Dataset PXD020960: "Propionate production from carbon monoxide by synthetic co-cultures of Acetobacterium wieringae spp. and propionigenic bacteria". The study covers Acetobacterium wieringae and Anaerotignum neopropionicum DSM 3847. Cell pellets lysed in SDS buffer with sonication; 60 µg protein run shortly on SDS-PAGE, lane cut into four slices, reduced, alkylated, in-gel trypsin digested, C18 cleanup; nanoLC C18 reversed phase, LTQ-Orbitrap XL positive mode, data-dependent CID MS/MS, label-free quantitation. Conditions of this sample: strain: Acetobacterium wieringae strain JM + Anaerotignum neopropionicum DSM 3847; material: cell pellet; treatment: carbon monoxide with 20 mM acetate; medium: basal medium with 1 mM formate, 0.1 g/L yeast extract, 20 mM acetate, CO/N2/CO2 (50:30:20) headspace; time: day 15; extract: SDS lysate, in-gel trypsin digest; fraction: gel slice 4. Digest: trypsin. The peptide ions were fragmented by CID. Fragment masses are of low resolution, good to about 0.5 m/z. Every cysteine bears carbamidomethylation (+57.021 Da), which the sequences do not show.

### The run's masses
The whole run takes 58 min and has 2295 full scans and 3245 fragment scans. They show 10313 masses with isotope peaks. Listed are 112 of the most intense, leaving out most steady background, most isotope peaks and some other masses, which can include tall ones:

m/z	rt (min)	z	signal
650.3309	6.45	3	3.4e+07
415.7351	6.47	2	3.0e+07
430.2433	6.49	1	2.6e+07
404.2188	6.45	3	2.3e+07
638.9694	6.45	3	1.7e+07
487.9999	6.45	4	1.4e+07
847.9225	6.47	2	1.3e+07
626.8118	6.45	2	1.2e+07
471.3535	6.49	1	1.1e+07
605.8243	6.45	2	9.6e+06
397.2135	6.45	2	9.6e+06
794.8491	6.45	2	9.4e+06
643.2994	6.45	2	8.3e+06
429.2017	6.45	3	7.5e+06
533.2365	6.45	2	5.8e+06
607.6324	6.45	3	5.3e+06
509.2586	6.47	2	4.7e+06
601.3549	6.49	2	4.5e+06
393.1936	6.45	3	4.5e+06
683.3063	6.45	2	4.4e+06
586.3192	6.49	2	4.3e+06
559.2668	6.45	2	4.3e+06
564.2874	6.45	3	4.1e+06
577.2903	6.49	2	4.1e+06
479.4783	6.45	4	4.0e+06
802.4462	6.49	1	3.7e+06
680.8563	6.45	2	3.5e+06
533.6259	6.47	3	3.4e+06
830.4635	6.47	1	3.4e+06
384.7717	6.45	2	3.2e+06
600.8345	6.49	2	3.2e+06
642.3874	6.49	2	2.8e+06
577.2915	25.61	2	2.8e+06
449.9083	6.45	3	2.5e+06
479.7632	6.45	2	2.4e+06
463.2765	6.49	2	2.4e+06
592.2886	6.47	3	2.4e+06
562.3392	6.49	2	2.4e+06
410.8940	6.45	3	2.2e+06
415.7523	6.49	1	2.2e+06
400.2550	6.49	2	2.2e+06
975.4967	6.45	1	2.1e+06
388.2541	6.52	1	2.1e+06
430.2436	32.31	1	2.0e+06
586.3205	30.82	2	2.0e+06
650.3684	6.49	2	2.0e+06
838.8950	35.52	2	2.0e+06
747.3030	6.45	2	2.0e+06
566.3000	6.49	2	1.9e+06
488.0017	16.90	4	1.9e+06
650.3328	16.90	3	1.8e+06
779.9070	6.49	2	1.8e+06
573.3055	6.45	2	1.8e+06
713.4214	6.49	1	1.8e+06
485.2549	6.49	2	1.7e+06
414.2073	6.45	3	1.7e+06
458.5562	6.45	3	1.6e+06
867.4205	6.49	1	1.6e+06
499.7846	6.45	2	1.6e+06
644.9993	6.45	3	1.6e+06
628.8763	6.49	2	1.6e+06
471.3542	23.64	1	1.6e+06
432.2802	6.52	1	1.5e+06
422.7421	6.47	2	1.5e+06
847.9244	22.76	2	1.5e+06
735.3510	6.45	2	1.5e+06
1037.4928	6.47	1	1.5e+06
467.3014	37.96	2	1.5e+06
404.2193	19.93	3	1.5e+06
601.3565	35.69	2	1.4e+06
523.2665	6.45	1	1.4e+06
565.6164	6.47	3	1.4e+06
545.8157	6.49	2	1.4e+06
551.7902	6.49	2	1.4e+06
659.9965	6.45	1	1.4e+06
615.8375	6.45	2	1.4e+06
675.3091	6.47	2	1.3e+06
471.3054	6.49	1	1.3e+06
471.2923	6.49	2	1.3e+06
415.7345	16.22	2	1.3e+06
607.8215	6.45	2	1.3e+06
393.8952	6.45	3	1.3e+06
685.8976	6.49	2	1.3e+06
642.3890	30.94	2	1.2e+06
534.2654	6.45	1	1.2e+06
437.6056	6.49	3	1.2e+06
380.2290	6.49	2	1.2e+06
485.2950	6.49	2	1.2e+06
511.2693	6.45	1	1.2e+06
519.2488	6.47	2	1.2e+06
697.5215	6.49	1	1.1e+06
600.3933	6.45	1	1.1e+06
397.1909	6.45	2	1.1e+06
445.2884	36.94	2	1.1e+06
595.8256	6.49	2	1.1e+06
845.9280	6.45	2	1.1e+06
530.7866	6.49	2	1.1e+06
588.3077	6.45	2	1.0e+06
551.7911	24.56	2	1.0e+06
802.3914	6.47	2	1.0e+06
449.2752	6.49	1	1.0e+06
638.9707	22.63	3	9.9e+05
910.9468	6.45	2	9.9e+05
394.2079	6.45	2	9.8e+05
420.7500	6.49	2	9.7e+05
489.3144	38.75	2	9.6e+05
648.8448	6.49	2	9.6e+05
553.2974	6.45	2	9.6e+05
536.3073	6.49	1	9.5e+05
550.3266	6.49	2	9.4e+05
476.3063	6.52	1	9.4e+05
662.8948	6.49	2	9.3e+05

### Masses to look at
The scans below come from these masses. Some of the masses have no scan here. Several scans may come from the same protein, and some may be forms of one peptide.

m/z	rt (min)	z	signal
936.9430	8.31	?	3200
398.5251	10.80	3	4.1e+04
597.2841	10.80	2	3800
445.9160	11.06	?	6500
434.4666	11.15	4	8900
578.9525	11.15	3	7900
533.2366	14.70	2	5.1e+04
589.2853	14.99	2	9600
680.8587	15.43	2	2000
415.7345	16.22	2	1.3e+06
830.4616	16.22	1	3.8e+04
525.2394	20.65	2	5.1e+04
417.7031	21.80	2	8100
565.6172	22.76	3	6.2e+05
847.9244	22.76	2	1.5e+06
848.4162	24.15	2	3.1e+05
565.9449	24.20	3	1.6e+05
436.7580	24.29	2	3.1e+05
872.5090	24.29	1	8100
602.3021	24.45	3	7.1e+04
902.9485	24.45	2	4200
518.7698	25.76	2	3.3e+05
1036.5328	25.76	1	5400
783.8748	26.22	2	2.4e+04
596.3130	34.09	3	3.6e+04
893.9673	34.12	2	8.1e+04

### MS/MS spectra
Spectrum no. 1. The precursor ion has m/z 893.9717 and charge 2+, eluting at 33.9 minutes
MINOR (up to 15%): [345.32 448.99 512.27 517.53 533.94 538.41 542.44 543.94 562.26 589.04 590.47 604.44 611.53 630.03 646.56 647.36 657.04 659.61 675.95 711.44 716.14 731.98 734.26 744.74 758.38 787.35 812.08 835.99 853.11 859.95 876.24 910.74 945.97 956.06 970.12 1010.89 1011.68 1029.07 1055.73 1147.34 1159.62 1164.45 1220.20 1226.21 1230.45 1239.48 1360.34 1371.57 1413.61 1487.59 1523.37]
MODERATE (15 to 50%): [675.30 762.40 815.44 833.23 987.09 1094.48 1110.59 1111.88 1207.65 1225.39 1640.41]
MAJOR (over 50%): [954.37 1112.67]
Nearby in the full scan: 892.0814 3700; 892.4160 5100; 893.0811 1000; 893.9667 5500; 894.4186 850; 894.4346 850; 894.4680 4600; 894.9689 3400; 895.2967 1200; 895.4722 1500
Top candidate: DGEM[Oxidation]IIGTPVVENAVVK (99%)
Assigned peaks: 1112.67 y11 | 954.37 y9 | 833.23 b8 | 1207.65 y12-H2O | 675.30 b6 | 1110.59 b11-H2O | 1225.39 y12 | 815.44 b8-H2O | 562.26 b5 | 758.38 y7 | 657.04 b6-H2O | 543.94 b5-H2O | 731.98 b7 | 647.36 a6 | 448.99 b4 | 345.32 y3 | 1239.48 b12-H2O | 1226.21 y12 isotope | 512.27 y5-H2O | 1371.57 b13

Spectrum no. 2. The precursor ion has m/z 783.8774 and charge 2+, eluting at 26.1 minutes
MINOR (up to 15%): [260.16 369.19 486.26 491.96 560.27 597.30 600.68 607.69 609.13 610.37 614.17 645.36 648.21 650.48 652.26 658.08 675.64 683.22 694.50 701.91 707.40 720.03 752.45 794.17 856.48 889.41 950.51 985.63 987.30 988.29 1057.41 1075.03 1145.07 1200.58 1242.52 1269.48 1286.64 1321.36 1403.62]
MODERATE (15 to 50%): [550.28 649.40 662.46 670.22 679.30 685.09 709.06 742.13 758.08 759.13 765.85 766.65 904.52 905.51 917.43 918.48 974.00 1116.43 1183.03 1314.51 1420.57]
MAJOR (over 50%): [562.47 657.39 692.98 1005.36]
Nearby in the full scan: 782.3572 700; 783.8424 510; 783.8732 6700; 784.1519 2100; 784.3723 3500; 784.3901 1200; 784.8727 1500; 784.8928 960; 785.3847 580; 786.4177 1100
Top candidate: NGYQVTIEGGNSTVQ (30%); alternatively another sequence or form (70%)
Assigned peaks: 1005.36 y10 | 562.47 b5 | 1420.57 b14 | 662.46 y7 | 904.52 y9 | 1116.43 b11-NH3 | 1403.62 b14-NH3

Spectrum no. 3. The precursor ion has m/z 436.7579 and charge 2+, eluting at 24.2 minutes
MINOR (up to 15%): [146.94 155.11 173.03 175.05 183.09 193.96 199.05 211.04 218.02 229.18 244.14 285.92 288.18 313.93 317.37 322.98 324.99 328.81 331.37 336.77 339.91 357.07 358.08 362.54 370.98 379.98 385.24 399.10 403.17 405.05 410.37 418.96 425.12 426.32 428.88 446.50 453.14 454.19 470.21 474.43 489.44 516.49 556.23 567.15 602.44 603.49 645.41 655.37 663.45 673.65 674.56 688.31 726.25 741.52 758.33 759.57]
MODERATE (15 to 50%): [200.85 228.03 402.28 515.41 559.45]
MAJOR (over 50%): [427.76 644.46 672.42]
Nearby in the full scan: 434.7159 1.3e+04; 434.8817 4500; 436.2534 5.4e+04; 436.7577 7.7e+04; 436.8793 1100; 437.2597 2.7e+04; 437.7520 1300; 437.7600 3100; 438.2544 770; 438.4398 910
Top candidate: LNEINLR selected as M+1 (90%); alternatively AEILEVAK (10%)
Assigned peaks (best match): 644.46 y5 | 402.28 y3 | 515.41 y4 | 228.03 b2 | 645.41 y5 isotope | 357.07 b3 | 758.33 y6 | 403.17 y3 isotope | 453.14 b4-NH3 | 211.04 b2-NH3 | 516.49 y4 isotope | 288.18 y2 | 385.24 y3-NH3 | 175.05 y1 | 454.19 b4-NH3 isotope | 470.21 b4 | 358.08 b3 isotope

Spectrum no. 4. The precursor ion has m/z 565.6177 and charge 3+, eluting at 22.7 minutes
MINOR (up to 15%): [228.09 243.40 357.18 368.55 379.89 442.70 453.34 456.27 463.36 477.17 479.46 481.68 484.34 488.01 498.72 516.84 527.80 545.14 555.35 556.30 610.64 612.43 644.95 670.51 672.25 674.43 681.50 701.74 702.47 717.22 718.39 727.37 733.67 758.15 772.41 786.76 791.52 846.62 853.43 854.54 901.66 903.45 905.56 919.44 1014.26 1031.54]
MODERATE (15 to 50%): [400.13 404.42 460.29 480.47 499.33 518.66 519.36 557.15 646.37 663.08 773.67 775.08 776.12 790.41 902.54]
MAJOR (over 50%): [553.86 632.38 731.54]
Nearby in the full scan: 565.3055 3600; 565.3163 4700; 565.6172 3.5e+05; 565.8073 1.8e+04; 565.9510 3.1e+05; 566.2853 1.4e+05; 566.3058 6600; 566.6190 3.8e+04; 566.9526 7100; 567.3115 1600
Top candidate: NGYQVTIEGGNSTVQK (90%)
Assigned peaks: 460.29 y9 2+ | 775.08 b15 2+ | 663.08 b6 | 516.84 y10 2+ | 545.14 y5-NH3 or b5-NH3 | 610.64 b12 2+ | 453.34 b8 2+ | 919.44 y9 | 357.18 y3-NH3 | 1014.26 y10-H2O | 758.15 b7-H2O

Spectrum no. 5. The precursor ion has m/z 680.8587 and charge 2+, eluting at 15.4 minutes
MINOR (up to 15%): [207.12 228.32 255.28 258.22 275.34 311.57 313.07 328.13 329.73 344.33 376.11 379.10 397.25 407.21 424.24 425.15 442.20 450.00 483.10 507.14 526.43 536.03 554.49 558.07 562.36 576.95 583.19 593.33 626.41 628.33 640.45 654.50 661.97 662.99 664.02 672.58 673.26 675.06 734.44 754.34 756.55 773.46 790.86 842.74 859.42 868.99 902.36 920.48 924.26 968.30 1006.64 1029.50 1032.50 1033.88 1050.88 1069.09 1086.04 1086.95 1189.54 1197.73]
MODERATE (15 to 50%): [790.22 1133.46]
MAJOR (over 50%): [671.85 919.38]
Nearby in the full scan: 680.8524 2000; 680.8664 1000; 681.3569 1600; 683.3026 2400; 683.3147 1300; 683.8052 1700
Top candidate: QVTIEGGNSTVQK (99%)
Assigned peaks: 671.85 precursor-H2O 2+ | 919.38 y9 | 1133.46 y11 | 790.22 y8 | 902.36 y9-NH3 | 275.34 y2 | 920.48 y9 isotope | 1032.50 y10 | 425.15 b4-NH3 | 628.33 b6 | 424.24 b4-H2O | 442.20 b4 | 562.36 y5

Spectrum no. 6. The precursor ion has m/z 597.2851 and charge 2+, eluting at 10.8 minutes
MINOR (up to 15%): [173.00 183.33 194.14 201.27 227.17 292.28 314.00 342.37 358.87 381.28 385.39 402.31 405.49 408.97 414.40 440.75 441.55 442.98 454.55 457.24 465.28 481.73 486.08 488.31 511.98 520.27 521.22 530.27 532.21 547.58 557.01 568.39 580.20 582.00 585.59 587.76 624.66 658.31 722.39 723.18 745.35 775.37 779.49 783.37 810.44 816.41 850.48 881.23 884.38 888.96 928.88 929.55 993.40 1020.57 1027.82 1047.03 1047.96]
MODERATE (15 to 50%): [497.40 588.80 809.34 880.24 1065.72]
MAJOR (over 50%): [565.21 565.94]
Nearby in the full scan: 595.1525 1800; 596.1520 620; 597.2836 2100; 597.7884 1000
Top candidate: AEIASHQM[Oxidation]YK (99%)
Assigned peaks: 497.40 y8 2+ | 809.34 y6 | 880.24 y7 | 488.31 y8-H2O 2+ | 568.39 y4-NH3 | 440.75 y7 2+ | 173.00 a2 | 722.39 y5 | 405.49 y6 2+ | 884.38 b8 | 201.27 b2 | 993.40 y8 | 457.24 y3 | 385.39 b4 | 881.23 y7 isotope | 810.44 y6 isotope

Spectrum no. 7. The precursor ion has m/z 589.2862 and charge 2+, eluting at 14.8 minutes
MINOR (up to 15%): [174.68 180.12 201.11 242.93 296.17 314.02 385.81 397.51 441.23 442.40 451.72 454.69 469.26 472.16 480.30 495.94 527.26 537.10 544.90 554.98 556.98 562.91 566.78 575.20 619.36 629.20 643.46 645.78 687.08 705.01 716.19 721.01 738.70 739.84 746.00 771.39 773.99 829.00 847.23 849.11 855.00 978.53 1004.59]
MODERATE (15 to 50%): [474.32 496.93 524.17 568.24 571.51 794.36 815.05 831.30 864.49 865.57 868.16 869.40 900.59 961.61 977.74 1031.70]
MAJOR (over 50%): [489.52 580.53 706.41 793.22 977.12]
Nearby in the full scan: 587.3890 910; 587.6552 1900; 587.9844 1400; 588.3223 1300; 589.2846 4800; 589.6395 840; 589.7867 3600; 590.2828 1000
Compared with scan 6, the neutral mass is about 16.00 Da lighter. The peaks in common include that scan's b2. Shifted by that mass, divided by the ion's charge: that scan's y3 to 441.23, y5 to 706.41, y6 to 793.22, y6 2+ to 397.51, y7 to 864.49.
Top candidate: AEIASHQMYK (99%)
Assigned peaks: 489.52 y8 2+ | 793.22 y6 | 580.53 precursor-H2O 2+ | 706.41 y5 | 794.36 y6 isotope | 977.74 y8 | 864.49 y7 | 1031.70 b9 | 314.02 b3 | 397.51 y6 2+ | 472.16 b5 | 441.23 y3 | 201.11 b2 | 296.17 b3-H2O

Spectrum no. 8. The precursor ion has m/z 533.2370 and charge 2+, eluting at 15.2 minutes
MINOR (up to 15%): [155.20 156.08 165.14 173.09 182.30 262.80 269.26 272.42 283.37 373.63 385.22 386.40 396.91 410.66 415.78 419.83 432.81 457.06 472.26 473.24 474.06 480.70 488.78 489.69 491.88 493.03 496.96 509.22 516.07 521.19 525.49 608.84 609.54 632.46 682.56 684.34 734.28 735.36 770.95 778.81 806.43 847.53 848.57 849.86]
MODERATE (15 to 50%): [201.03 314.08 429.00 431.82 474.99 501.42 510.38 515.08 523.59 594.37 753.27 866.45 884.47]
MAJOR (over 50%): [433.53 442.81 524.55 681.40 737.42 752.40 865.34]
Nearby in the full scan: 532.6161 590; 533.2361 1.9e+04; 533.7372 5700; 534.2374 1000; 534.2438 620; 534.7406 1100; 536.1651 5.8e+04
Compared with scan 6, this peptide measures about 128.10 Da lighter. The peaks in common include scan 6's b2, b4 and b8. Shifted by that mass, divided by the ion's charge: that scan's y5 to 594.37 (y4 here), y6 to 681.40 (y5 here), y7 to 752.40 (y6 here), y8 to 865.34 (y7 here), y8 2+ to 433.53 (y7 2+ here).
Top candidate: AEIASHQM[Oxidation]Y (99%)
Assigned peaks: 752.40 y6 | 865.34 y7 | 442.81 b8 2+ | 681.40 y5 | 433.53 y7 2+ | 524.55 precursor-H2O 2+ | 737.42 b7 | 884.47 b8 | 201.03 b2 | 753.27 y6 isotope | 314.08 b3 | 594.37 y4 | 488.78 y8-H2O 2+ | 182.30 y1 | 472.26 b5 | 609.54 b6 | 385.22 b4 | 734.28 y6-H2O | 682.56 y5 isotope | 173.09 a2 | 848.57 y7-NH3 | 457.06 y3 | 847.53 y7-H2O

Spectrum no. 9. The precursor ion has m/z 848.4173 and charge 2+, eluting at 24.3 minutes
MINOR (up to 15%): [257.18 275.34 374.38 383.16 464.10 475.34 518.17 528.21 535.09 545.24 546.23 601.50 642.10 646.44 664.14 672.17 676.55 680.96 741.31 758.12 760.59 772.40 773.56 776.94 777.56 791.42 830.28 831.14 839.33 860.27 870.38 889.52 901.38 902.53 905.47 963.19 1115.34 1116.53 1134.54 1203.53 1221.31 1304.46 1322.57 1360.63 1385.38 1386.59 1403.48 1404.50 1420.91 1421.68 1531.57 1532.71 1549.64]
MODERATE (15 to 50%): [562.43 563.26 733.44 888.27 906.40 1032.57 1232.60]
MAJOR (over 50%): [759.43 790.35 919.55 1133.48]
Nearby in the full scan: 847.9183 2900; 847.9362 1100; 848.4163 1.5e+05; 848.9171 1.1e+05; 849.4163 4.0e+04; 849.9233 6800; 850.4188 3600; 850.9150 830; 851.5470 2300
Relative to scan 5, this peptide measures about 335.12 Da heavier. Shared peaks include scan 5's y2, y5, y8, y9, y10 and y11. Moved by the same mass: scan 5's b4 to 777.56 (b7 here).
Top candidate: N[Deamidated]GYQVTIEGGNSTVQK (99%)
Assigned peaks: 919.55 y9 | 1133.48 y11 | 790.35 y8 | 759.43 b7-H2O | 1032.57 y10 | 906.40 b8 | 1232.60 y12 | 888.27 b8-H2O | 733.44 y7 | 563.26 b5 | 562.43 y5 | 1549.64 b15 | 777.56 b7 | 676.55 y6 | 901.38 y9-H2O | 664.14 b6 | 546.23 b5-NH3 | 1403.48 b14-H2O | 1421.68 b14 | 475.34 y4 | 464.10 b4 | 902.53 y9-H2O isotope | 839.33 precursor-H2O 2+ | 772.40 y8-H2O | 1322.57 b13 | 275.34 y2 | 374.38 y3 | 1203.53 b12-H2O | 680.96 y13 2+ | 646.44 b6-H2O | 1360.63 y13 | 1304.46 b13-H2O | 1531.57 b15-H2O | 791.42 y8 isotope | 889.52 b8-NH3 | 760.59 b7-H2O isotope | 257.18 y2-H2O

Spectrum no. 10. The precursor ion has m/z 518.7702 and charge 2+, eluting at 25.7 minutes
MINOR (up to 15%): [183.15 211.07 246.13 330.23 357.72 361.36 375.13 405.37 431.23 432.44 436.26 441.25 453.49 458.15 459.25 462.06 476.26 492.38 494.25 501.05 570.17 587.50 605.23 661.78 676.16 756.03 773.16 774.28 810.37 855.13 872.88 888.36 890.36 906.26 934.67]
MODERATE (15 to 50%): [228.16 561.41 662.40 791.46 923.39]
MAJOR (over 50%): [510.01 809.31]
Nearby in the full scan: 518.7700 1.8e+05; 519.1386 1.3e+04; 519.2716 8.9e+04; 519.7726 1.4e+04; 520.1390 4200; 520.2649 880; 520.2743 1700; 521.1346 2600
Top candidate: INFTEADVK (99%)
Assigned peaks: 809.31 y7 | 510.01 precursor-H2O 2+ | 662.40 y6 | 228.16 b2 | 791.46 b7 | 561.41 y5 | 923.39 y8 | 375.13 b3 | 246.13 y2 | 432.44 y4 | 459.25 b4-NH3 | 211.07 b2-NH3 | 605.23 b5 | 476.26 b4 | 810.37 y7 isotope | 361.36 y3 | 405.37 y7 2+

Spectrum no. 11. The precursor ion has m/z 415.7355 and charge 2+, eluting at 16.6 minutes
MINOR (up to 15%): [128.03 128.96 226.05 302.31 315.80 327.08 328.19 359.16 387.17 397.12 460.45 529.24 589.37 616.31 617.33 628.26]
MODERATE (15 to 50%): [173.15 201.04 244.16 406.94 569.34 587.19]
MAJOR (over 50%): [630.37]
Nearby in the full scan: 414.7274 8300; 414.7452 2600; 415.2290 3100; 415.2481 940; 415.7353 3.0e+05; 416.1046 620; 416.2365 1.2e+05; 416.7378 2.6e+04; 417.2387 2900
Top candidate: TVTIGDPK (98%)
Assigned peaks: 630.37 y6 | 406.94 precursor-H2O 2+ | 244.16 y2 | 173.15 a2 | 201.04 b2 | 587.19 b6 | 569.34 b6-H2O | 397.12 b4-H2O | 529.24 y5 | 302.31 b3 | 226.05 y2-H2O | 128.96 y1-H2O | 387.17 a4 | 359.16 y3

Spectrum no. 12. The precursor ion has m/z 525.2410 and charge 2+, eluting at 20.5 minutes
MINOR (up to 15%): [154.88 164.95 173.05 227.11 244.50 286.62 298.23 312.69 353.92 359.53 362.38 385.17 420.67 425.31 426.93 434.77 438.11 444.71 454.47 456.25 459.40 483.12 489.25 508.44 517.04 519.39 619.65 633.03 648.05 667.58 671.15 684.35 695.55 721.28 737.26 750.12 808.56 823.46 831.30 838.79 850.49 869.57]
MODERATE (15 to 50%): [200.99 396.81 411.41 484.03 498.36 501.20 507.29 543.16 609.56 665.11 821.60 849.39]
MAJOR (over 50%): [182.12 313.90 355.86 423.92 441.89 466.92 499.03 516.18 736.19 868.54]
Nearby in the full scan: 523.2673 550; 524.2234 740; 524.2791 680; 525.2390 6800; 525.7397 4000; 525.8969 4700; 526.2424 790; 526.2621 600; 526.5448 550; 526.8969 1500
Relative to scan 8, the neutral mass is about 15.99 Da lighter. Recurring here: that scan's b2, b3, b4 and y1. Moved by the same mass, divided by the ion's charge: that scan's b8 to 868.54, b8 2+ to 434.77, y5 to 665.11, y6 to 736.19, y7 to 849.39.
Top candidate: AEIASHQMY (99%)
Assigned peaks: 868.54 b8 | 516.18 precursor-H2O 2+ | 182.12 y1 | 313.90 b3 | 736.19 y6 | 849.39 y7 | 665.11 y5 | 200.99 b2 | 173.05 a2 | 434.77 b8 2+ | 850.49 y7 isotope | 385.17 b4 | 869.57 b8 isotope | 425.31 y7 2+ | 831.30 y7-H2O

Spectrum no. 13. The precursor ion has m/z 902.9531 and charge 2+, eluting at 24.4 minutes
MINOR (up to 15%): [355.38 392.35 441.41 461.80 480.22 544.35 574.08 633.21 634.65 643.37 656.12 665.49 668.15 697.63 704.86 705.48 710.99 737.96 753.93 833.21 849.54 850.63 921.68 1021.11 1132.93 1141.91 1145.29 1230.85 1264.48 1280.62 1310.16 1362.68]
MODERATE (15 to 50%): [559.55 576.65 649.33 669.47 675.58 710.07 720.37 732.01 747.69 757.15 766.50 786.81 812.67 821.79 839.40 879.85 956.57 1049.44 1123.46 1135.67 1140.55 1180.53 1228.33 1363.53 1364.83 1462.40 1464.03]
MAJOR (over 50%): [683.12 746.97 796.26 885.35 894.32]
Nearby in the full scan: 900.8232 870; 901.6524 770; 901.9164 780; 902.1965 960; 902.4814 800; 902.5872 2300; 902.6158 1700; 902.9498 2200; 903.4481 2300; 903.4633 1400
Compared with scan 12, this peptide measures about 755.42 Da heavier. The peaks in common include that scan's y5 and y7. Shifted by that mass, divided by the ion's charge: that scan's b2 to 956.57 (b10 here), b4 to 1140.55 (b12 here), b8 2+ to 812.67 (b16 2+ here).
Top candidate: TLGATPSKAEIASHQMY (98%)
Assigned peaks: 894.32 precursor-H2O 2+ | 746.97 b15 2+ | 796.26 y15 2+ | 683.12 b14 2+ | 812.67 b16 2+ | 1364.83 b14 | 956.57 b10 | 732.01 y13 2+ | 1049.44 y9 | 1140.55 b12 | 1264.48 y11 | 441.41 y3 | 665.49 y5 | 849.54 y7

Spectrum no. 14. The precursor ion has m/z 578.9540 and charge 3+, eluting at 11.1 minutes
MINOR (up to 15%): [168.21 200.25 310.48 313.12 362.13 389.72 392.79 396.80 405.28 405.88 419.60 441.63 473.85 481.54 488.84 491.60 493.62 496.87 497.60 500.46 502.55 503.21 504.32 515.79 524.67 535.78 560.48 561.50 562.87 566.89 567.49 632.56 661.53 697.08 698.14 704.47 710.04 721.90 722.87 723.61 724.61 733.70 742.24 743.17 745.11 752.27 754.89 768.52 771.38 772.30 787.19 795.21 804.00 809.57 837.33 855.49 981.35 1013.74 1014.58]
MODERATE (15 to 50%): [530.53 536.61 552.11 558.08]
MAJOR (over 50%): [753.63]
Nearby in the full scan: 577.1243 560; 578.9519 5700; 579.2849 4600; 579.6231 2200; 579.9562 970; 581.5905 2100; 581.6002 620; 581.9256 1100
Against scan 6, this peptide measures about 541.28 Da heavier. Recurring here: that scan's y6 and y8 2+. Shifted by that mass: scan 6's b2 to 742.24 (b8 here).
Top candidate: GATPSKAEIASHQM[Oxidation]YK (99%)
Assigned peaks: 753.63 y13 2+ | 530.53 b15 3+ or y14-H2O 3+ | 536.61 y14 3+ | 497.60 y8 2+ | 502.55 y13 3+ | 566.89 b12-H2O 2+ | 809.57 y6 | 804.00 y14 2+ | 742.24 b8 | 661.53 y11 2+ | 855.49 b9

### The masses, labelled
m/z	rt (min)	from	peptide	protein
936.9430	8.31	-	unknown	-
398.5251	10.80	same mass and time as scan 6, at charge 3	AEIASHQM[Oxidation]YK	Type II secretion system protein (A0A5D0WTF1)
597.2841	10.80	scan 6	AEIASHQM[Oxidation]YK	Type II secretion system protein (A0A5D0WTF1)
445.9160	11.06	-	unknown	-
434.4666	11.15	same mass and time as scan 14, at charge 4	GATPSKAEIASHQM[Oxidation]YK	Type II secretion system protein (A0A5D0WTF1)
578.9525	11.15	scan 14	GATPSKAEIASHQM[Oxidation]YK	Type II secretion system protein (A0A5D0WTF1)
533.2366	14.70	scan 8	AEIASHQM[Oxidation]Y	Type II secretion system protein (A0A5D0WTF1)
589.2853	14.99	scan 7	AEIASHQMYK	Type II secretion system protein (A0A5D0WTF1)
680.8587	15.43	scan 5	QVTIEGGNSTVQK	Type II secretion system protein (A0A5D0WTF1)
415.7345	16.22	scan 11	TVTIGDPK	Type II secretion system protein (A0A5D0WTF1)
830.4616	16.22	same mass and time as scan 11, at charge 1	TVTIGDPK	Type II secretion system protein (A0A5D0WTF1)
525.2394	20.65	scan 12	AEIASHQMY	Type II secretion system protein (A0A5D0WTF1)
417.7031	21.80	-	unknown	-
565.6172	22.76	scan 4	NGYQVTIEGGNSTVQK	Type II secretion system protein (A0A5D0WTF1)
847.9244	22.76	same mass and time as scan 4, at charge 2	NGYQVTIEGGNSTVQK	Type II secretion system protein (A0A5D0WTF1)
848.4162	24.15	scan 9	N[Deamidated]GYQVTIEGGNSTVQK	Type II secretion system protein (A0A5D0WTF1)
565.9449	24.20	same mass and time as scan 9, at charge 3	N[Deamidated]GYQVTIEGGNSTVQK	Type II secretion system protein (A0A5D0WTF1)
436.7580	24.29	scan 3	LNEINLR selected as M+1	hndB
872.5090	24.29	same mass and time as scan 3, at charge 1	LNEINLR selected as M+1	hndB
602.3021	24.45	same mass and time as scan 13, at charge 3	TLGATPSKAEIASHQMY	Type II secretion system protein (A0A5D0WTF1)
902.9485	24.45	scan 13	TLGATPSKAEIASHQMY	Type II secretion system protein (A0A5D0WTF1)
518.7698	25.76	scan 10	INFTEADVK	rplU
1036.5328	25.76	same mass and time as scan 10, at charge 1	INFTEADVK	rplU
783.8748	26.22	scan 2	NGYQVTIEGGNSTVQ (only a guess)	Type II secretion system protein (A0A5D0WTF1), if the peptide is right
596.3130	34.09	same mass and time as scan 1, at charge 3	DGEM[Oxidation]IIGTPVVENAVVK	rplU
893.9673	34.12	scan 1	DGEM[Oxidation]IIGTPVVENAVVK	rplU

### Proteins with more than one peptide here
- Scans 1 and 10: 2 peptides of Large ribosomal subunit protein bL21 (rplU, A0A1F2PGC4, Acetobacterium wieringae). These scans cover residues 25-33 and 46-62 of its 105 residues.
- Scans 4, 5, 6, 7, 8, 9, 11, 12, 13 and 14: 7 peptides of Type II secretion system protein (FXB42_03750, A0A5D0WTF1, Acetobacterium wieringae). These scans cover residues 96-113, 143-150 and 170-185 of its 190 residues. Scan 2 may belong here too.